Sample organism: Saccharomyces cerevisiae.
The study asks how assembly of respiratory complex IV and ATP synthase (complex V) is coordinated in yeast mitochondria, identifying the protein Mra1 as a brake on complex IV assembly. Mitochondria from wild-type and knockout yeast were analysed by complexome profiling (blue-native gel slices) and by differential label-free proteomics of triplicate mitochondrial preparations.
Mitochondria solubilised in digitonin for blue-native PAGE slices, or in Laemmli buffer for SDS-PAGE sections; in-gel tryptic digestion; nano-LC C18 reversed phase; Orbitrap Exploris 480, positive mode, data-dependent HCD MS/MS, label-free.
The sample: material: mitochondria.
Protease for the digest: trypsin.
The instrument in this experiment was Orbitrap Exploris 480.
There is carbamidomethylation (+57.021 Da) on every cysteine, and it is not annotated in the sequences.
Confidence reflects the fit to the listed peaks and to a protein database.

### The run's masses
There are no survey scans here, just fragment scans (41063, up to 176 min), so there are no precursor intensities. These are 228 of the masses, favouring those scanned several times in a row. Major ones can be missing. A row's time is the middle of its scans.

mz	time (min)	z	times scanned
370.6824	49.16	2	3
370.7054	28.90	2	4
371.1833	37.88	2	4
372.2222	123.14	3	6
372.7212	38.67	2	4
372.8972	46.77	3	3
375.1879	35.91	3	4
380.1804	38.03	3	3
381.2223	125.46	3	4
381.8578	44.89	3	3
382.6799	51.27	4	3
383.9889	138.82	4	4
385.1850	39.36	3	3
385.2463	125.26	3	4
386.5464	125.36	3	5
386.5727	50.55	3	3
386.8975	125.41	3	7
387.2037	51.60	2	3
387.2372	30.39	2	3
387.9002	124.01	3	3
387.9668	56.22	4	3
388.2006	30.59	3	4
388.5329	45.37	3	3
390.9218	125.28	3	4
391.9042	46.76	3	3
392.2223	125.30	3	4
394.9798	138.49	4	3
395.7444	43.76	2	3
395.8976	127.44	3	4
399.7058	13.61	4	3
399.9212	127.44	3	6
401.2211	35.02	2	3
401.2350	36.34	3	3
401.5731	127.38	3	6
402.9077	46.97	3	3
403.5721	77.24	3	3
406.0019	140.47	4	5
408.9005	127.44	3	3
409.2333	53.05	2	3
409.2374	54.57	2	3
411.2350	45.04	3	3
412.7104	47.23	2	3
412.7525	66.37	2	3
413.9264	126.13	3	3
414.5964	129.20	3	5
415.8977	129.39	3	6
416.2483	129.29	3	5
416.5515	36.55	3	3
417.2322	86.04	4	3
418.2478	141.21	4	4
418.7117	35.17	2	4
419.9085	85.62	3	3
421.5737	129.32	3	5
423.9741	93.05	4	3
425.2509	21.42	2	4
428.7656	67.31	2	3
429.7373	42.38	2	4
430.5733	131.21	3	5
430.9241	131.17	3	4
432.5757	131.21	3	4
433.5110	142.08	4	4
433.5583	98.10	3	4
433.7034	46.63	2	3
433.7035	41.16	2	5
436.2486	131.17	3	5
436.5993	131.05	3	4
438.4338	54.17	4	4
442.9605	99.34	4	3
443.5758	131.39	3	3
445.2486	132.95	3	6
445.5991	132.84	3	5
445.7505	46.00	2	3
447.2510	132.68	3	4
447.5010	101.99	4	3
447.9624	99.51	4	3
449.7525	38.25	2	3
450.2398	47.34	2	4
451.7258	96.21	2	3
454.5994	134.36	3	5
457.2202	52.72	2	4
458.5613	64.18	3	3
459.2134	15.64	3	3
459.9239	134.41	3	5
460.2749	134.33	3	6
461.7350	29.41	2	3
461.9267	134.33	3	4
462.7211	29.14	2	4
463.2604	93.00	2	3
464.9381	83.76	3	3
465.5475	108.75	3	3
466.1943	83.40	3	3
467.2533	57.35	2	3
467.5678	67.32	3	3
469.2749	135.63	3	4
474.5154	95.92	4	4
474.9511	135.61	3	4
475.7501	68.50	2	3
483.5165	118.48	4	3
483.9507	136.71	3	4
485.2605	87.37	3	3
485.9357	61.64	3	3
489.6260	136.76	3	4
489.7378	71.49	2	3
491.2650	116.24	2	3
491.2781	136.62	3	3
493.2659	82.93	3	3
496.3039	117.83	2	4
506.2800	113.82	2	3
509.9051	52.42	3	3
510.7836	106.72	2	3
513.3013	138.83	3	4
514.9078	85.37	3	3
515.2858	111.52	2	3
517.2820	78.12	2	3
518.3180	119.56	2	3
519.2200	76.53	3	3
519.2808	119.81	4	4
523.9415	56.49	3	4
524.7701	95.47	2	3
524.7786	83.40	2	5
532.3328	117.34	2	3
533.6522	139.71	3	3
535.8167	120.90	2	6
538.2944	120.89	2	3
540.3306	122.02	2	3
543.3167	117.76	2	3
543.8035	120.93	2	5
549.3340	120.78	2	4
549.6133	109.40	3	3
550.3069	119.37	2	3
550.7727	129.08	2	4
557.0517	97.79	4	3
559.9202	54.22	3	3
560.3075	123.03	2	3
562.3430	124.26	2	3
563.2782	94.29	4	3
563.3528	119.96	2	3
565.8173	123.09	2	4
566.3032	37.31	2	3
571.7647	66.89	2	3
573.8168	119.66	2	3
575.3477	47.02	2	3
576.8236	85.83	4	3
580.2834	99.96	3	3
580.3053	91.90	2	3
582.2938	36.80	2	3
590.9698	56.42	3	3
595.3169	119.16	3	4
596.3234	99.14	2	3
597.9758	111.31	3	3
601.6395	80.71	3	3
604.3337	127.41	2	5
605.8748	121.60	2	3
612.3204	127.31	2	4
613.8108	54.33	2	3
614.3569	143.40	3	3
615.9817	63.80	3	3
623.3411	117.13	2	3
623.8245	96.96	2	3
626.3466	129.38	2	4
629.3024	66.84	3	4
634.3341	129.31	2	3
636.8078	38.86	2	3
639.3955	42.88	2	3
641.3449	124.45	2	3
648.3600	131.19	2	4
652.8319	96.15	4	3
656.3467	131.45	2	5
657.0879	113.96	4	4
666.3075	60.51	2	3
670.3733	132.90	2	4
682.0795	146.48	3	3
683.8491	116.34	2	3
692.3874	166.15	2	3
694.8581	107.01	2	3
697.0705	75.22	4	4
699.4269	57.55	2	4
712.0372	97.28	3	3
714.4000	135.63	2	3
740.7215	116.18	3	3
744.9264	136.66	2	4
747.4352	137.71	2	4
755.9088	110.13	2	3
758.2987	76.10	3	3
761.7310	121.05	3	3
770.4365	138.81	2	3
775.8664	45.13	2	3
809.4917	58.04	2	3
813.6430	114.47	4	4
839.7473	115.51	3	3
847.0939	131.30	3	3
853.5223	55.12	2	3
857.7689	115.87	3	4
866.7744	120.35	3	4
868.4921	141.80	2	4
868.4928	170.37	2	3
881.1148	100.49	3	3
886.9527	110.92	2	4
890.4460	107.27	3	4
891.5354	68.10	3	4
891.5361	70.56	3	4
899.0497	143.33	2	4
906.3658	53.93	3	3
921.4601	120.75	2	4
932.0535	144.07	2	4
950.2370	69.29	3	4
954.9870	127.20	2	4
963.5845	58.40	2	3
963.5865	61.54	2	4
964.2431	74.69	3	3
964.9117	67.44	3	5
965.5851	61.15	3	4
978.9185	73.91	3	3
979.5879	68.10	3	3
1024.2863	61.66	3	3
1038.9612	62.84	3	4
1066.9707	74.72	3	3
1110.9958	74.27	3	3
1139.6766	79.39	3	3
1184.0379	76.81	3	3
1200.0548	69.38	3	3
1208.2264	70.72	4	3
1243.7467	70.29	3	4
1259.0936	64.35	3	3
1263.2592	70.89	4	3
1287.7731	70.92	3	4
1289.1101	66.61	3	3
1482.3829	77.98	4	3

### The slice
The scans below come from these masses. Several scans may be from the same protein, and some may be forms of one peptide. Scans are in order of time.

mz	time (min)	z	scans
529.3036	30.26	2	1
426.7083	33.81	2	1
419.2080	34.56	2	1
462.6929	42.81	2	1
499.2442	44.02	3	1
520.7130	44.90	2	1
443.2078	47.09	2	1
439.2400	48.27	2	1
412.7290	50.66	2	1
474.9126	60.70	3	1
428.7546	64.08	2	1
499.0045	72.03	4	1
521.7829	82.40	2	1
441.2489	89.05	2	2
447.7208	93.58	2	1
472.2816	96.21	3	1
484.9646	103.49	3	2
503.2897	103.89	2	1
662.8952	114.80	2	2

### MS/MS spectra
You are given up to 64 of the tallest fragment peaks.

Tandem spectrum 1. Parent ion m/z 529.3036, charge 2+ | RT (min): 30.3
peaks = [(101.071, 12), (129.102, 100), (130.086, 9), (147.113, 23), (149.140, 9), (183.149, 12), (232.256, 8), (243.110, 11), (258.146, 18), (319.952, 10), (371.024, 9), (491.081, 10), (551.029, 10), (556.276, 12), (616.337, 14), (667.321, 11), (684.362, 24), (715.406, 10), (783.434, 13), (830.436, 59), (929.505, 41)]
Interpretation: KVDVNQVQK, probability 99%
Source protein: Altered inheritance of mitochondria protein 39, mitochondrial (AIM39, Q08223)
Labelled peaks: 101.071 is Imm-Q | 129.102 is y1-H2O | 130.086 is y1-NH3 | 147.113 is y1 | 243.110 is int. NQ | 258.146 is y2-NH3 | 616.337 is y5 | 684.362 is b6 | 715.406 is y6 | 783.434 is b7 | 830.436 is y7 | 929.505 is y8

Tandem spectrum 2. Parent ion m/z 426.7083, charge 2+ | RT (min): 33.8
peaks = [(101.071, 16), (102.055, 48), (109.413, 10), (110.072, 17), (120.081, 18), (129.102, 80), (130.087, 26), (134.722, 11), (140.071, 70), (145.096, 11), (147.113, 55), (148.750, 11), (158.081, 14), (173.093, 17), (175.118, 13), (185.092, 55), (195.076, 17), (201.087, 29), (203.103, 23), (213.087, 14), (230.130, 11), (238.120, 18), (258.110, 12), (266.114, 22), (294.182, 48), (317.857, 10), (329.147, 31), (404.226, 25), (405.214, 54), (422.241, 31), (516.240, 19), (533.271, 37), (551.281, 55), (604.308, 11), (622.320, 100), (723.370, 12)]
Interpretation: ETAEQFK, probability 98%
Source protein: Fatty acid synthase subunit alpha (FAS2, P19097)
Labelled peaks: 101.071 is Imm-Q | 102.055 is a1 | 120.081 is Imm-F | 129.102 is y1-H2O | 130.087 is y1-NH3 | 145.096 is int. TA-CO | 147.113 is y1 | 173.093 is int. TA | 201.087 is int. AE | 203.103 is a2 | 213.087 is b2-H2O | 258.110 is int. EQ | 294.182 is y2 | 329.147 is int. AEQ | 405.214 is y3-NH3 | 422.241 is y3 | 533.271 is y4-H2O | 551.281 is y4 | 604.308 is y5-H2O | 622.320 is y5 | 723.370 is y6

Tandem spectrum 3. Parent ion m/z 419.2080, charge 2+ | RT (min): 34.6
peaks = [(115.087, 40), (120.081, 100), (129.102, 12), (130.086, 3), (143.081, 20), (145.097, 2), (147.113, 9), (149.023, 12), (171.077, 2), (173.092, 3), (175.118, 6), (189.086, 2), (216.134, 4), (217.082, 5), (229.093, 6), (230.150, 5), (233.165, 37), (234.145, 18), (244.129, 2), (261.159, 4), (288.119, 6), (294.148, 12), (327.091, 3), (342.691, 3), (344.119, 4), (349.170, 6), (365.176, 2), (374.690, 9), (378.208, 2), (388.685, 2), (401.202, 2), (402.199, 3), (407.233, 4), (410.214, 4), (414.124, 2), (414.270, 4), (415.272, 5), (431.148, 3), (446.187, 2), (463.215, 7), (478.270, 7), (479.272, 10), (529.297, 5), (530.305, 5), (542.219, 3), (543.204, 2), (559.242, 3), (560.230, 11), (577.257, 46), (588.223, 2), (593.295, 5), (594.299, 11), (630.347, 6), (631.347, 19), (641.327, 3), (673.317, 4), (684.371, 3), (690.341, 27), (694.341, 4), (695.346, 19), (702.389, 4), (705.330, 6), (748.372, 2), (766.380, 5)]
Interpretation: FLNNDSK, probability 99%
Source protein: Cytochrome B translational activator CBS2 (CBS2, P14905)
Labelled peaks: 120.081 is Imm-F | 129.102 is y1-H2O | 130.086 is y1-NH3 | 147.113 is y1 | 216.134 is y2-H2O | 229.093 is int. NN | 233.165 is a2 | 234.145 is y2 | 261.159 is b2 | 344.119 is int. NND | 349.170 is y3 | 431.148 is int. NNDS | 446.187 is y4-NH3 | 463.215 is y4 | 559.242 is y5-H2O | 560.230 is y5-NH3 | 577.257 is y5 | 673.317 is y6-NH3 | 690.341 is y6
Probably mixed in: AATDALM[+15.9949]K, 2+, precursor 418.71. Ions: 143.081 is b2 | 244.129 is b3 | 294.148 is y2 | 407.233 is y3 | 478.270 is y4 | 593.295 is y5 | 694.341 is y6

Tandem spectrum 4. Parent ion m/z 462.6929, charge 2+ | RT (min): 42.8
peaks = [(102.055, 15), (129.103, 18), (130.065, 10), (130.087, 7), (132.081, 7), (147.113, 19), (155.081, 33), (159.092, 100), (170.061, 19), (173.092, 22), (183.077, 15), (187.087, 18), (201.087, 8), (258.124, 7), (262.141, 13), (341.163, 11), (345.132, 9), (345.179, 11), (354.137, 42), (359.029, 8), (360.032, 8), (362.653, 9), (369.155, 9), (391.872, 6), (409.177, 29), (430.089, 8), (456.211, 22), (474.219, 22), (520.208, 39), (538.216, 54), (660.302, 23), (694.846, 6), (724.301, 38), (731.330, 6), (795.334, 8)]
Interpretation: EAWEM[+15.9949]DK, probability 99%
Source protein: Protein MSS51, mitochondrial (MSS51, P32335)
Labelled peaks: 102.055 is a1 | 129.103 is y1-H2O | 130.087 is y1-NH3 | 147.113 is y1 | 159.092 is Imm-W | 173.092 is a2 | 183.077 is b2-H2O | 201.087 is b2 | 258.124 is int. AW | 262.141 is y2 | 345.179 is y3-CH4SO | 354.137 is y5-NH3 2+ | 362.653 is y5 2+ | 369.155 is b3-H2O | 409.177 is y3 | 474.219 is y4-CH4SO | 520.208 is y4-H2O | 538.216 is y4 | 660.302 is y5-CH4SO | 724.301 is y5 | 795.334 is y6

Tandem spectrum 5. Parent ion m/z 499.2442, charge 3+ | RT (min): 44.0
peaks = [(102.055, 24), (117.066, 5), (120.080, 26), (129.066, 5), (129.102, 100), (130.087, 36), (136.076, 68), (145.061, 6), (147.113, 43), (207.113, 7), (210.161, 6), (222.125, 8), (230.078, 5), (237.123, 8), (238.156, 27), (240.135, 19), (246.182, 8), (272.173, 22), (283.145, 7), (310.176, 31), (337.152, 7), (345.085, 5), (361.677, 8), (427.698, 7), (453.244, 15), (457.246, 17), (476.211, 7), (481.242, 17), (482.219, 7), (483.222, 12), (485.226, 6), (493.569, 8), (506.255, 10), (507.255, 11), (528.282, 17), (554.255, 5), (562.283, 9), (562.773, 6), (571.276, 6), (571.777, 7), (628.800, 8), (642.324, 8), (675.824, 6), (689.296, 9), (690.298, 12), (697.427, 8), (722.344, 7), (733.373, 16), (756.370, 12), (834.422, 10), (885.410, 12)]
Interpretation: [-17.0265]-QKNEKENNAFYK, probability 99%
Source protein: Cytochrome B translational activator CBS2 (CBS2, P14905)
Labelled peaks: 102.055 is Imm-E | 120.080 is Imm-F | 129.102 is y1-H2O | 130.087 is y1-NH3 | 136.076 is Imm-Y | 147.113 is y1 | 222.125 is b2-H2O | 240.135 is b2 | 310.176 is y2 | 337.152 is b3-NH3 | 361.677 is b6-H2O 2+ | 457.246 is y3 | 476.211 is b8-NH3 2+ | 483.222 is b4 | 493.569 is precursor-NH3 3+ | 507.255 is y8 2+ | 528.282 is y4 | 562.773 is y9-H2O 2+ | 571.777 is y9 2+ | 628.800 is y10 2+ | 642.324 is y5 | 722.344 is b6-H2O | 756.370 is y6 | 885.410 is y7

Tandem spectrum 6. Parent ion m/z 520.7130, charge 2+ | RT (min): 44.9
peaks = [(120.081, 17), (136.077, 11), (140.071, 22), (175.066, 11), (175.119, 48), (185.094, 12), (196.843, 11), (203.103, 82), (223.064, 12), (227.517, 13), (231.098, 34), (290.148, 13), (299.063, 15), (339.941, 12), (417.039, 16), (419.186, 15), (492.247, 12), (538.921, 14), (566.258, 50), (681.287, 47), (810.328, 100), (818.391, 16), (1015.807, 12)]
Interpretation: TEEDFEDR, probability 99%
Source protein: Cardiolipin synthase (CMP-forming) (CRD1, Q07560)
Labelled peaks: 120.081 is Imm-F | 175.119 is y1 | 203.103 is a2 | 231.098 is b2 | 290.148 is y2 | 419.186 is y3 | 566.258 is y4 | 681.287 is y5 | 810.328 is y6

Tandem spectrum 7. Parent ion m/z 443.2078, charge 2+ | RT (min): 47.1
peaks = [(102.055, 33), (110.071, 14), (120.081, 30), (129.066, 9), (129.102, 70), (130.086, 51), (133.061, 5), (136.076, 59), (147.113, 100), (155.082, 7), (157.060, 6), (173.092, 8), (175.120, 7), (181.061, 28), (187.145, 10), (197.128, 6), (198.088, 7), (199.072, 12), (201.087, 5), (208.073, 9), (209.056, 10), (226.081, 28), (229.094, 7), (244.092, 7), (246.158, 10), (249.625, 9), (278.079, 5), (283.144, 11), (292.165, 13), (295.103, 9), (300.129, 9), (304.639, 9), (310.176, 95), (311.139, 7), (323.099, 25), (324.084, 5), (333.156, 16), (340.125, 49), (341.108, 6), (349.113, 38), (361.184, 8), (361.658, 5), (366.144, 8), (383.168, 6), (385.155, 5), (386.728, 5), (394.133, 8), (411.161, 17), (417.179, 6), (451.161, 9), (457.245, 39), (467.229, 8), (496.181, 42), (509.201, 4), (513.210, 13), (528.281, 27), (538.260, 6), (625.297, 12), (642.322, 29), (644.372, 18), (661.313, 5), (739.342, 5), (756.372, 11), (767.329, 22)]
Relative to scan 5, the neutral mass is about 610.31 Da lighter. Recurring here: scan 5's y1, y2, y3, y4, y5 and y6.
Interpretation: ENNAFYK, probability 99%
Source protein: Cytochrome B translational activator CBS2 (CBS2, P14905)
Labelled peaks: 102.055 is a1 | 120.081 is Imm-F | 129.102 is y1-H2O | 130.086 is y1-NH3 | 136.076 is Imm-Y | 147.113 is y1 | 226.081 is b2-H2O | 229.094 is int. NN | 244.092 is b2 | 283.144 is int. FY-CO | 292.165 is y2-H2O | 300.129 is int. NNA | 310.176 is y2 | 311.139 is int. FY | 333.156 is int. NAF | 340.125 is b3-H2O | 341.108 is b3-NH3 | 411.161 is b4-H2O | 457.245 is y3 | 528.281 is y4 | 625.297 is y5-NH3 | 642.322 is y5 | 739.342 is y6-NH3 | 756.372 is y6

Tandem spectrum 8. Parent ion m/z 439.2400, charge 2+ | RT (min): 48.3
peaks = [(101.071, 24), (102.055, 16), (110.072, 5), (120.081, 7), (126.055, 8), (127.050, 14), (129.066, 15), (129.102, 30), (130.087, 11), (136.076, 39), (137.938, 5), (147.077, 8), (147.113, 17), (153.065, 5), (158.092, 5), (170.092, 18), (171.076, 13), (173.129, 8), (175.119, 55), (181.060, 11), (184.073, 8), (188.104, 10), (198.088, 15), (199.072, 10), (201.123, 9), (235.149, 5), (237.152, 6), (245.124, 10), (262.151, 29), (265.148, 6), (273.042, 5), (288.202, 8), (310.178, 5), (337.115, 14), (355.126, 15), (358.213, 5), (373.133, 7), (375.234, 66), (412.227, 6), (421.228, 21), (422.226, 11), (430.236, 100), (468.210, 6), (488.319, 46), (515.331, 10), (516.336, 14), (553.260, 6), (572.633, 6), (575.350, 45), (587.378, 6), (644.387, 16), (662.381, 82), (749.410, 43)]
Interpretation: QSSSLLSR, probability 99%
Source protein: Fatty acid synthase subunit alpha (FAS2, P19097)
Labelled peaks: 101.071 is a1 | 158.092 is y1-NH3 | 173.129 is int. SL-CO | 175.119 is y1 | 188.104 is a2 | 198.088 is b2-H2O | 199.072 is b2-NH3 | 201.123 is int. SL | 245.124 is y2-NH3 | 262.151 is y2 | 373.133 is b4-NH3 | 375.234 is y3 | 430.236 is precursor-H2O 2+ | 488.319 is y4 | 575.350 is y5 | 662.381 is y6 | 749.410 is y7

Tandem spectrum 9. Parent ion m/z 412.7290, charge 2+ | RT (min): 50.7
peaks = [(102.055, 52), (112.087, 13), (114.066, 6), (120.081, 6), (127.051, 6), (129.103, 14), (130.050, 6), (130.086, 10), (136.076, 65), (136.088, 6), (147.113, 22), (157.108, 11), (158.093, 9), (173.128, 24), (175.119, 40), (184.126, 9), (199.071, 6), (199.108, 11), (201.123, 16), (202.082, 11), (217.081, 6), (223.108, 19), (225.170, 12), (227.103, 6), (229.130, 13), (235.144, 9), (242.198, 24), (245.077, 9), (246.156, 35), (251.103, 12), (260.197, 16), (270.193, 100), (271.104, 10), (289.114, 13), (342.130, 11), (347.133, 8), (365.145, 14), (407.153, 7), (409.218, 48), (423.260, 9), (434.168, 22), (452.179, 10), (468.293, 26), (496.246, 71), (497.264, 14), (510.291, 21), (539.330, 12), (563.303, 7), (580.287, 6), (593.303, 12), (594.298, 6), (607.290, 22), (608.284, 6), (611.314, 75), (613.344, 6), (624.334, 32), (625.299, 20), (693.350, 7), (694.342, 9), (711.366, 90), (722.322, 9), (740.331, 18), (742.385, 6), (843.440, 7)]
Interpretation: LSNSYIK, probability 99%
Source protein: Pentamidine resistance factor, mitochondrial (PNT1, P38969)
Labelled peaks: 129.103 is y1-H2O | 130.086 is y1-NH3 | 136.076 is Imm-Y | 147.113 is y1 | 173.128 is a2 | 201.123 is b2 | 260.197 is y2 | 271.104 is int. SNS-H2O | 289.114 is int. SNS | 347.133 is int. NSY-H2O | 365.145 is int. NSY | 423.260 is y3 | 452.179 is int. SNSY | 510.291 is y4 | 624.334 is y5 | 693.350 is y6-H2O | 694.342 is y6-NH3 | 711.366 is y6

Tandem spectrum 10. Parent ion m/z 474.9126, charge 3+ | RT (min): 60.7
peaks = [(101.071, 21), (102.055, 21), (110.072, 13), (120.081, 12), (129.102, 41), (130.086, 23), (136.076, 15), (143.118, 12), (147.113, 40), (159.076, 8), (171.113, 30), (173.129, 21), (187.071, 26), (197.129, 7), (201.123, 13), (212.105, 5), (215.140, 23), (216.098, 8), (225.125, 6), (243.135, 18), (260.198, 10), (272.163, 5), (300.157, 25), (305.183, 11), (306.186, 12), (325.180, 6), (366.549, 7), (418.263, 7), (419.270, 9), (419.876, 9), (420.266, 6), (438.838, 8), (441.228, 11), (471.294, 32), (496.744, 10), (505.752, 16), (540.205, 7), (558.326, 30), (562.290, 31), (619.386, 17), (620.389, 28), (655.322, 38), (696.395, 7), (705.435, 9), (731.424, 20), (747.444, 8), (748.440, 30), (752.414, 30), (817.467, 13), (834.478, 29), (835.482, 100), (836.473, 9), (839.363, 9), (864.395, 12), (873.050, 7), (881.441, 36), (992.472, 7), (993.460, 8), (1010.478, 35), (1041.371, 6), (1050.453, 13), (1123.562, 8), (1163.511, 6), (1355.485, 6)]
Interpretation: LGEIEEGHSPNIK, probability 99%
Source protein: Altered inheritance of mitochondria protein 39, mitochondrial (AIM39, Q08223)
Labelled peaks: 102.055 is Imm-E | 110.072 is Imm-H | 129.102 is y1-H2O | 130.086 is y1-NH3 | 143.118 is a2 | 147.113 is y1 | 159.076 is int. GE-CO | 171.113 is b2 | 187.071 is int. GE | 212.105 is int. PN | 215.140 is int. EI-CO | 225.125 is int. EI-H2O | 243.135 is int. EI | 260.198 is y2 | 272.163 is a3 | 300.157 is b3 | 441.228 is y8 2+ | 471.294 is y4 | 496.744 is y9-H2O 2+ | 505.752 is y9 2+ | 558.326 is y5 | 562.290 is y10 2+ | 655.322 is y12 2+ | 752.414 is y7 | 881.441 is y8 | 992.472 is y9-H2O | 993.460 is y9-NH3 | 1010.478 is y9 | 1123.562 is y10 | 1163.511 is b11

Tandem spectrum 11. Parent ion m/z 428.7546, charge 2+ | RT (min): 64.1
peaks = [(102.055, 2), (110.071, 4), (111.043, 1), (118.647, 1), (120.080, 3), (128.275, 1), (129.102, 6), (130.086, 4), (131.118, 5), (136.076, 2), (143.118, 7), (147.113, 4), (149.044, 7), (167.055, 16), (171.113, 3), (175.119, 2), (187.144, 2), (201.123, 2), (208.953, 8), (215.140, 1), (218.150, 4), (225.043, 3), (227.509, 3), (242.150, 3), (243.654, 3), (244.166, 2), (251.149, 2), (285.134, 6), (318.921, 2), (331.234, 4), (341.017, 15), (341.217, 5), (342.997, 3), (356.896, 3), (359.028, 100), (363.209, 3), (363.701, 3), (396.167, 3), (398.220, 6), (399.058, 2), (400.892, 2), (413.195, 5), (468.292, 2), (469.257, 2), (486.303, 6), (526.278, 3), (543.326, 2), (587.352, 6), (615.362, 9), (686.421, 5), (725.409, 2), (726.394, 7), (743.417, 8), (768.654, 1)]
Interpretation: IQFHIAK, probability 99%
Source protein: Cytochrome B translational activator CBS2 (CBS2, P14905)
Labelled peaks: 110.071 is Imm-H | 120.080 is Imm-F | 129.102 is y1-H2O | 130.086 is y1-NH3 | 147.113 is y1 | 201.123 is y2-NH3 | 218.150 is y2 | 242.150 is b2 | 331.234 is y3 | 363.701 is y6-NH3 2+ | 468.292 is y4 | 526.278 is b4 | 615.362 is y5 | 726.394 is y6-NH3 | 743.417 is y6

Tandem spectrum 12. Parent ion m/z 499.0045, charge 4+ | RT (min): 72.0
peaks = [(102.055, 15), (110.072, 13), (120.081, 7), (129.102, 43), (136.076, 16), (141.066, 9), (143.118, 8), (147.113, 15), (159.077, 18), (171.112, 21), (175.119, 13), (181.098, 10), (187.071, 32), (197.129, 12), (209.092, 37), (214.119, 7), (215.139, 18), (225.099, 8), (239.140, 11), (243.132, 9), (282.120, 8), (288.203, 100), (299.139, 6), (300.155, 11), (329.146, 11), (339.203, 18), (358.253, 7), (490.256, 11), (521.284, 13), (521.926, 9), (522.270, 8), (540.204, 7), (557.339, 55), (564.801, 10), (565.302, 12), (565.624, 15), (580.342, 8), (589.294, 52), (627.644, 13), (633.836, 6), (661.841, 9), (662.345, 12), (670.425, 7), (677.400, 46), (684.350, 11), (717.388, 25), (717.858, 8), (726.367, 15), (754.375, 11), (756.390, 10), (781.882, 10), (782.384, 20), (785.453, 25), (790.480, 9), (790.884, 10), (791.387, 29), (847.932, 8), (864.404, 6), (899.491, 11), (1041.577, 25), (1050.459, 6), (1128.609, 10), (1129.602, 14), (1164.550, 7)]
Relative to scan 10, this peptide measures about 570.27 Da heavier. The peaks in common include scan 10's b2 and b3. Shifted by that mass, divided by the ion's charge: that scan's y1 to 717.388 (y6 here), y4 to 1041.577 (y9 here), y5 to 1128.609 (y10 here), y8 2+ to 726.367 (y13 2+ here), y9 2+ to 790.884 (y14 2+ here).
Interpretation: LGEIEEGHSPNIKGEDLR, probability 99%
Source protein: Altered inheritance of mitochondria protein 39, mitochondrial (AIM39, Q08223)
Labelled peaks: 102.055 is Imm-E | 110.072 is Imm-H | 143.118 is a2 | 171.112 is b2 | 175.119 is y1 | 282.120 is int. GHS | 288.203 is y2 | 300.155 is b3 | 521.284 is y9 2+ | 564.801 is y10 2+ | 565.302 is y10 2+ iso1 | 589.294 is y5 | 661.841 is y12 2+ | 662.345 is y12 2+ iso1 | 717.388 is y6 | 717.858 is y13-NH3 2+ | 726.367 is y13 2+ | 781.882 is y14-H2O 2+ | 782.384 is y14-NH3 2+ | 790.884 is y14 2+ | 1041.577 is y9 | 1128.609 is y10

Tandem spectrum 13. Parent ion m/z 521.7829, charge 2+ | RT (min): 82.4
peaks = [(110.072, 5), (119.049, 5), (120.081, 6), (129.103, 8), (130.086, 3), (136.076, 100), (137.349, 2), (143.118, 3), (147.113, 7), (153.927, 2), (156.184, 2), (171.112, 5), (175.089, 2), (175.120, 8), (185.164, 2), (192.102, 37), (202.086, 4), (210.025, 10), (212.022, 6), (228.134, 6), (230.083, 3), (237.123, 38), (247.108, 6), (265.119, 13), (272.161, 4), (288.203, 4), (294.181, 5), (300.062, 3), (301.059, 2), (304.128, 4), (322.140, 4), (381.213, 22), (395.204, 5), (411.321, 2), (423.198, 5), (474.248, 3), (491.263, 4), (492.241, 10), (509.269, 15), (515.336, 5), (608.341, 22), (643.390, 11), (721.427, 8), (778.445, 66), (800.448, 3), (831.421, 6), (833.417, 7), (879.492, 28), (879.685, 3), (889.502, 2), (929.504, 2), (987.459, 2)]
Interpretation: YTGLVQSFK, probability 99%
Source protein: Mitochondrial pyrimidine nucleotide transporter RIM2 (RIM2, P38127)
Labelled peaks: 120.081 is Imm-F | 129.103 is y1-H2O | 130.086 is y1-NH3 | 136.076 is Imm-Y | 143.118 is int. GL-CO | 147.113 is y1 | 171.112 is int. GL | 228.134 is int. VQ | 237.123 is a2 | 247.108 is b2-H2O | 265.119 is b2 | 272.161 is int. TGL | 294.181 is y2 | 304.128 is b3-H2O | 322.140 is b3 | 381.213 is y3 | 491.263 is y4-H2O | 492.241 is y4-NH3 | 509.269 is y4 | 608.341 is y5 | 721.427 is y6 | 778.445 is y7 | 879.492 is y8

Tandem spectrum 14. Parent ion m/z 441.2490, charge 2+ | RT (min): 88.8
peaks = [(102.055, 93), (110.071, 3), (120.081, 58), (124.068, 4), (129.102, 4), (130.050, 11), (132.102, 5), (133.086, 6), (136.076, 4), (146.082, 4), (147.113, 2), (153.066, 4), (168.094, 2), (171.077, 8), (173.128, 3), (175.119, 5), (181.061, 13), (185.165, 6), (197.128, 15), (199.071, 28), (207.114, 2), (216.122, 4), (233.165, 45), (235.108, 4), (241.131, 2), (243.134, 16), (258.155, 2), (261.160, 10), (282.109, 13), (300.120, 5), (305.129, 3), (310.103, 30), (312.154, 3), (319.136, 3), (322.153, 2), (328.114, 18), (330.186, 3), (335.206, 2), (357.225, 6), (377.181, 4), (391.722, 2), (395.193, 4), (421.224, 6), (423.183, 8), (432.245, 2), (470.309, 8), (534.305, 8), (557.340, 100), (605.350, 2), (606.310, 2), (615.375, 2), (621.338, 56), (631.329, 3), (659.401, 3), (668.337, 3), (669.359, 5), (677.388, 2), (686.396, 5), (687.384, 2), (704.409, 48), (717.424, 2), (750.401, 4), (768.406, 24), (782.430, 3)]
Interpretation: IFSLVM[+15.9949]R, probability 99%
Source protein: Cytochrome B translational activator CBS2 (CBS2, P14905)
Labelled peaks: 120.081 is Imm-F | 175.119 is y1 | 233.165 is a2 | 258.155 is y2-CH4SO | 261.160 is b2 | 305.129 is y2-NH3 | 322.153 is y2 | 330.186 is b3-H2O | 357.225 is y3-CH4SO | 421.224 is y3 | 432.245 is precursor-H2O 2+ | 470.309 is y4-CH4SO | 534.305 is y4 | 557.340 is y5-CH4SO | 621.338 is y5 | 704.409 is y6-CH4SO | 750.401 is y6-H2O | 768.406 is y6

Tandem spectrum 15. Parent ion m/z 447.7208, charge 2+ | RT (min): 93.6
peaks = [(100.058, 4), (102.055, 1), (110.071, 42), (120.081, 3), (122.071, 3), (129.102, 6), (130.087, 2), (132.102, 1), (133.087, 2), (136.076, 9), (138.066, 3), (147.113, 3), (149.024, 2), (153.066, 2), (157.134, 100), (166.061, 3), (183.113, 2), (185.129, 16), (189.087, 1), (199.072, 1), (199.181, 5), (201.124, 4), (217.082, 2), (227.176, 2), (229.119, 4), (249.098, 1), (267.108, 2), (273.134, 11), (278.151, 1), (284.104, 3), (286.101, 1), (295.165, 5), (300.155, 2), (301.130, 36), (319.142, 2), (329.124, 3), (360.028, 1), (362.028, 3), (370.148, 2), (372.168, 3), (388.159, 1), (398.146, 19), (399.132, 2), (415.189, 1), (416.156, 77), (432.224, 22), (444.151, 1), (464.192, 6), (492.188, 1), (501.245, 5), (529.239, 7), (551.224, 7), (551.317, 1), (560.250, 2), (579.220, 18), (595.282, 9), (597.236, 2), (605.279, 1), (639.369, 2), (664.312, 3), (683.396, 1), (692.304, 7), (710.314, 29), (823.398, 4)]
Interpretation: ALDYHYL, probability 99%
Source protein: Cytochrome B translational activator CBS2 (CBS2, P14905)
Labelled peaks: 110.071 is Imm-H | 132.102 is y1 | 136.076 is Imm-Y | 157.134 is a2 | 185.129 is b2 | 201.124 is int. LD-CO | 229.119 is int. LD | 273.134 is int. YH-CO | 295.165 is y2 | 300.155 is b3 | 301.130 is int. YH | 416.156 is int. DYH | 432.224 is y3 | 464.192 is int. YHY | 529.239 is int. LDYH | 579.220 is int. DYHY | 595.282 is y4 | 692.304 is y5-H2O | 710.314 is y5 | 823.398 is y6

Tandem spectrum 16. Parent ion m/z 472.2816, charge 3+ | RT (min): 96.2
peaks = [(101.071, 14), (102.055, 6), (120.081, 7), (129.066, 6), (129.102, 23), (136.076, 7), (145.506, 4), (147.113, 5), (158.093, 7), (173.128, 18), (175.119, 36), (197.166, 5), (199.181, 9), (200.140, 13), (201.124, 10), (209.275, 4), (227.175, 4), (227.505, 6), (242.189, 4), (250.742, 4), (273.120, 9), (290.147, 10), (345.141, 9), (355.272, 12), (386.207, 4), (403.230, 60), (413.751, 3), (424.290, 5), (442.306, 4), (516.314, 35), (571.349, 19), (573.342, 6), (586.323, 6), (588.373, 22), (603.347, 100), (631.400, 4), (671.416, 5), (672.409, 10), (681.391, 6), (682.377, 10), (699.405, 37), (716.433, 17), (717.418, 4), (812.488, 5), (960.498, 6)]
Interpretation: KLISEQLSIIDR, probability 99%
Source protein: Cytochrome B translational activator CBS2 (CBS2, P14905)
Labelled peaks: 101.071 is Imm-Q | 102.055 is Imm-E | 158.093 is y1-NH3 | 173.128 is int. IS-CO | 175.119 is y1 | 199.181 is int. LI-CO | 201.124 is int. IS | 227.175 is int. LI | 242.189 is b2 | 273.120 is y2-NH3 | 290.147 is y2 | 345.141 is int. SEQ | 355.272 is b3 | 386.207 is y3-NH3 | 403.230 is y3 | 424.290 is b4-H2O | 442.306 is b4 | 516.314 is y4 | 571.349 is b5 | 586.323 is y5-NH3 | 603.347 is y5 | 681.391 is b6-H2O | 682.377 is b6-NH3 | 699.405 is b6 | 716.433 is y6 | 812.488 is b7

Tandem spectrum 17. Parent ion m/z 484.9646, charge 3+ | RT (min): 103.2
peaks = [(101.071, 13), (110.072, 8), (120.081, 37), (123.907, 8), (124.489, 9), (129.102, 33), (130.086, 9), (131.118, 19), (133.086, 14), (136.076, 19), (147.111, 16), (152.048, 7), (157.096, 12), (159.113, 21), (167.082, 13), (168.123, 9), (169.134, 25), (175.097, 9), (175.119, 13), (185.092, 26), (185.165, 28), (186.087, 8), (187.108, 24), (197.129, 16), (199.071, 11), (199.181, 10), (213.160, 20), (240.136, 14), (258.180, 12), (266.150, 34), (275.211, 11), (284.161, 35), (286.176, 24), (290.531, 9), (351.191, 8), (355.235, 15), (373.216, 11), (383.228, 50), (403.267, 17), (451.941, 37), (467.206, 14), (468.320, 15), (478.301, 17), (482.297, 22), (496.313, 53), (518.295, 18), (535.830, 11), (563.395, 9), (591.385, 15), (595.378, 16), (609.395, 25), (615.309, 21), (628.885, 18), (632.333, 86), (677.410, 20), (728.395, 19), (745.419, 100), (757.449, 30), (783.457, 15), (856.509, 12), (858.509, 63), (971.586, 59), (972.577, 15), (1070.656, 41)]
Interpretation: VPSVVLLLNDQKK, probability 99%
Source protein: Cytochrome B translational activator CBS2 (CBS2, P14905)
Labelled peaks: 101.071 is Imm-Q | 129.102 is y1-H2O | 130.086 is y1-NH3 | 147.111 is y1 | 157.096 is int. PS-CO | 159.113 is int. SV-CO | 167.082 is int. PS-H2O | 169.134 is a2 | 185.092 is int. PS | 185.165 is int. VL-CO | 187.108 is int. SV | 197.129 is b2 | 213.160 is int. VL | 258.180 is y2-NH3 | 266.150 is b3-H2O | 275.211 is y2 | 284.161 is b3 | 286.176 is int. SVV | 355.235 is a4 | 373.216 is y6 2+ | 383.228 is b4 | 403.267 is y3 | 451.941 is y12 3+ | 482.297 is b5 | 496.313 is int. PSVVL | 518.295 is y4 | 535.830 is y9 2+ | 595.378 is b6 | 609.395 is int. PSVVLL | 615.309 is y5-NH3 | 628.885 is y11 2+ | 632.333 is y5 | 677.410 is y12 2+ | 728.395 is y6-NH3 | 745.419 is y6 | 858.509 is y7 | 971.586 is y8 | 1070.656 is y9

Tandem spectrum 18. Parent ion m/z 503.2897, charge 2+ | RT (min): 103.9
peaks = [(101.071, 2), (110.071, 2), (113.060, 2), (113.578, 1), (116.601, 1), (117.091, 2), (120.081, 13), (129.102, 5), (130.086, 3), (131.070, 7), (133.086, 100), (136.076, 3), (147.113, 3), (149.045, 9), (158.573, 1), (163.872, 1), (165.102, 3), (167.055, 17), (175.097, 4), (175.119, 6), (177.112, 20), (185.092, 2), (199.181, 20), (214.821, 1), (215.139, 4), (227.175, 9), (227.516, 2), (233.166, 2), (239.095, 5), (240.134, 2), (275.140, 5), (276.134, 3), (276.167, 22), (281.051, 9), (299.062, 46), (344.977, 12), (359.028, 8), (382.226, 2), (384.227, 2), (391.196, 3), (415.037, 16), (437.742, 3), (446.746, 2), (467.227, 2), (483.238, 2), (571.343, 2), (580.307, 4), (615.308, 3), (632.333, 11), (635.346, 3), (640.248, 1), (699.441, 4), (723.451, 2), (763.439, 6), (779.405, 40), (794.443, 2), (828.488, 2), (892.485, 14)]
Interpretation: ILFQLDTR, probability 99%
Source protein: Protein MSS2, mitochondrial (MSS2, P40990)
Labelled peaks: 101.071 is Imm-Q | 120.081 is Imm-F | 175.119 is y1 | 199.181 is a2 | 227.175 is b2 | 276.167 is y2 | 391.196 is y3 | 437.742 is y7-H2O 2+ | 446.746 is y7 2+ | 615.308 is y5-NH3 | 632.333 is y5 | 779.405 is y6 | 892.485 is y7

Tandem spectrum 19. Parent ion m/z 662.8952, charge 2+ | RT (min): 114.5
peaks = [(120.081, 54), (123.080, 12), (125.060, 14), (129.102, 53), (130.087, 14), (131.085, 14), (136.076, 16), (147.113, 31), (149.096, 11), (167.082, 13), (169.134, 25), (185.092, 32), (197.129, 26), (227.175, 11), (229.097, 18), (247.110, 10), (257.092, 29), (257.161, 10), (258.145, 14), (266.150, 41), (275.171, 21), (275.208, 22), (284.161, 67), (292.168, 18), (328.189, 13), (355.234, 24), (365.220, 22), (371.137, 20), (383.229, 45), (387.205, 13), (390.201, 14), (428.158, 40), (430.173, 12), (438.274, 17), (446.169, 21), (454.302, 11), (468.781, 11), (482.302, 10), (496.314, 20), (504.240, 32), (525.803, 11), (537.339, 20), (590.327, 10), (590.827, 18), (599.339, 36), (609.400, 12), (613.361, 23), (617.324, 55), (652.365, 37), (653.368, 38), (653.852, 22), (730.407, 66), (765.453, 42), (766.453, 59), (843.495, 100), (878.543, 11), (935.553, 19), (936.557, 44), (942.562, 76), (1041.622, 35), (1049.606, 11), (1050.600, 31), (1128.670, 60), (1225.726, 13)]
Against scan 17, the neutral mass is about 128.10 Da lighter. Recurring here: scan 17's b2, b3, b4, b5 and y1. Moved by the same mass: scan 17's y3 to 275.171 (y2 here), y4 to 390.201 (y3 here), y5 to 504.240 (y4 here), y6 to 617.324 (y5 here), y7 to 730.407 (y6 here).
Interpretation: VPSVVLLLNDQK, probability 99%
Source protein: Cytochrome B translational activator CBS2 (CBS2, P14905)
Labelled peaks: 129.102 is y1-H2O | 130.087 is y1-NH3 | 147.113 is y1 | 167.082 is int. PS-H2O | 169.134 is a2 | 185.092 is int. PS | 197.129 is b2 | 227.175 is int. LL | 257.161 is y2-H2O | 258.145 is y2-NH3 | 266.150 is b3-H2O | 275.171 is y2 | 284.161 is b3 | 355.234 is a4 | 365.220 is b4-H2O | 383.229 is b4 | 390.201 is y3 | 454.302 is a5 | 482.302 is b5 | 496.314 is int. PSVVL | 504.240 is y4 | 609.400 is int. PSVVLL | 613.361 is y11 2+ | 617.324 is y5 | 730.407 is y6 | 843.495 is y7 | 942.562 is y8 | 1041.622 is y9 | 1050.600 is b10 | 1128.670 is y10 | 1225.726 is y11

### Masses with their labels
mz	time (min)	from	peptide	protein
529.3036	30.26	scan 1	KVDVNQVQK	AIM39
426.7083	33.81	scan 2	ETAEQFK	FAS2
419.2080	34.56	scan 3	FLNNDSK	CBS2
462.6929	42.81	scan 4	EAWEM[+15.9949]DK	MSS51
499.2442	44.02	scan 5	[-17.0265]-QKNEKENNAFYK	CBS2
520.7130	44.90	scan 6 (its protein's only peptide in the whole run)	TEEDFEDR	CRD1 (rests on one peptide)
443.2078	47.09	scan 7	ENNAFYK	CBS2
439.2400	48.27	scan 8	QSSSLLSR	FAS2
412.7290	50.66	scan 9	LSNSYIK	PNT1
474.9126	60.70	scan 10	LGEIEEGHSPNIK	AIM39
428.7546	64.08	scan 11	IQFHIAK	CBS2
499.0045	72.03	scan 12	LGEIEEGHSPNIKGEDLR	AIM39
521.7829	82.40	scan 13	YTGLVQSFK	RIM2
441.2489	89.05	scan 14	IFSLVM[+15.9949]R	CBS2
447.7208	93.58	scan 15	ALDYHYL	CBS2
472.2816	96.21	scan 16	KLISEQLSIIDR	CBS2
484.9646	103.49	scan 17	VPSVVLLLNDQKK	CBS2
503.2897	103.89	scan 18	ILFQLDTR	MSS2
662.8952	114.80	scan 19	VPSVVLLLNDQK	CBS2

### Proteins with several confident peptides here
- Scans 1, 10 and 12: 3 peptides of Altered inheritance of mitochondria protein 39, mitochondrial (AIM39, Q08223). These scans cover residues 123-140 and 205-213 of its 395 residues.
- Scans 2 and 8: 2 peptides of Fatty acid synthase subunit alpha (FAS2, P19097). These scans cover residues 224-231 and 1139-1145 of its 1887 residues.
- Scans 3, 5, 7, 11, 14, 15, 16, 17 and 19: 9 peptides of Cytochrome B translational activator CBS2 (CBS2, P14905). These scans cover residues 33-45, 49-55, 173-179, 202-213, 283-294, 314-320 and 383-389 of its 389 residues.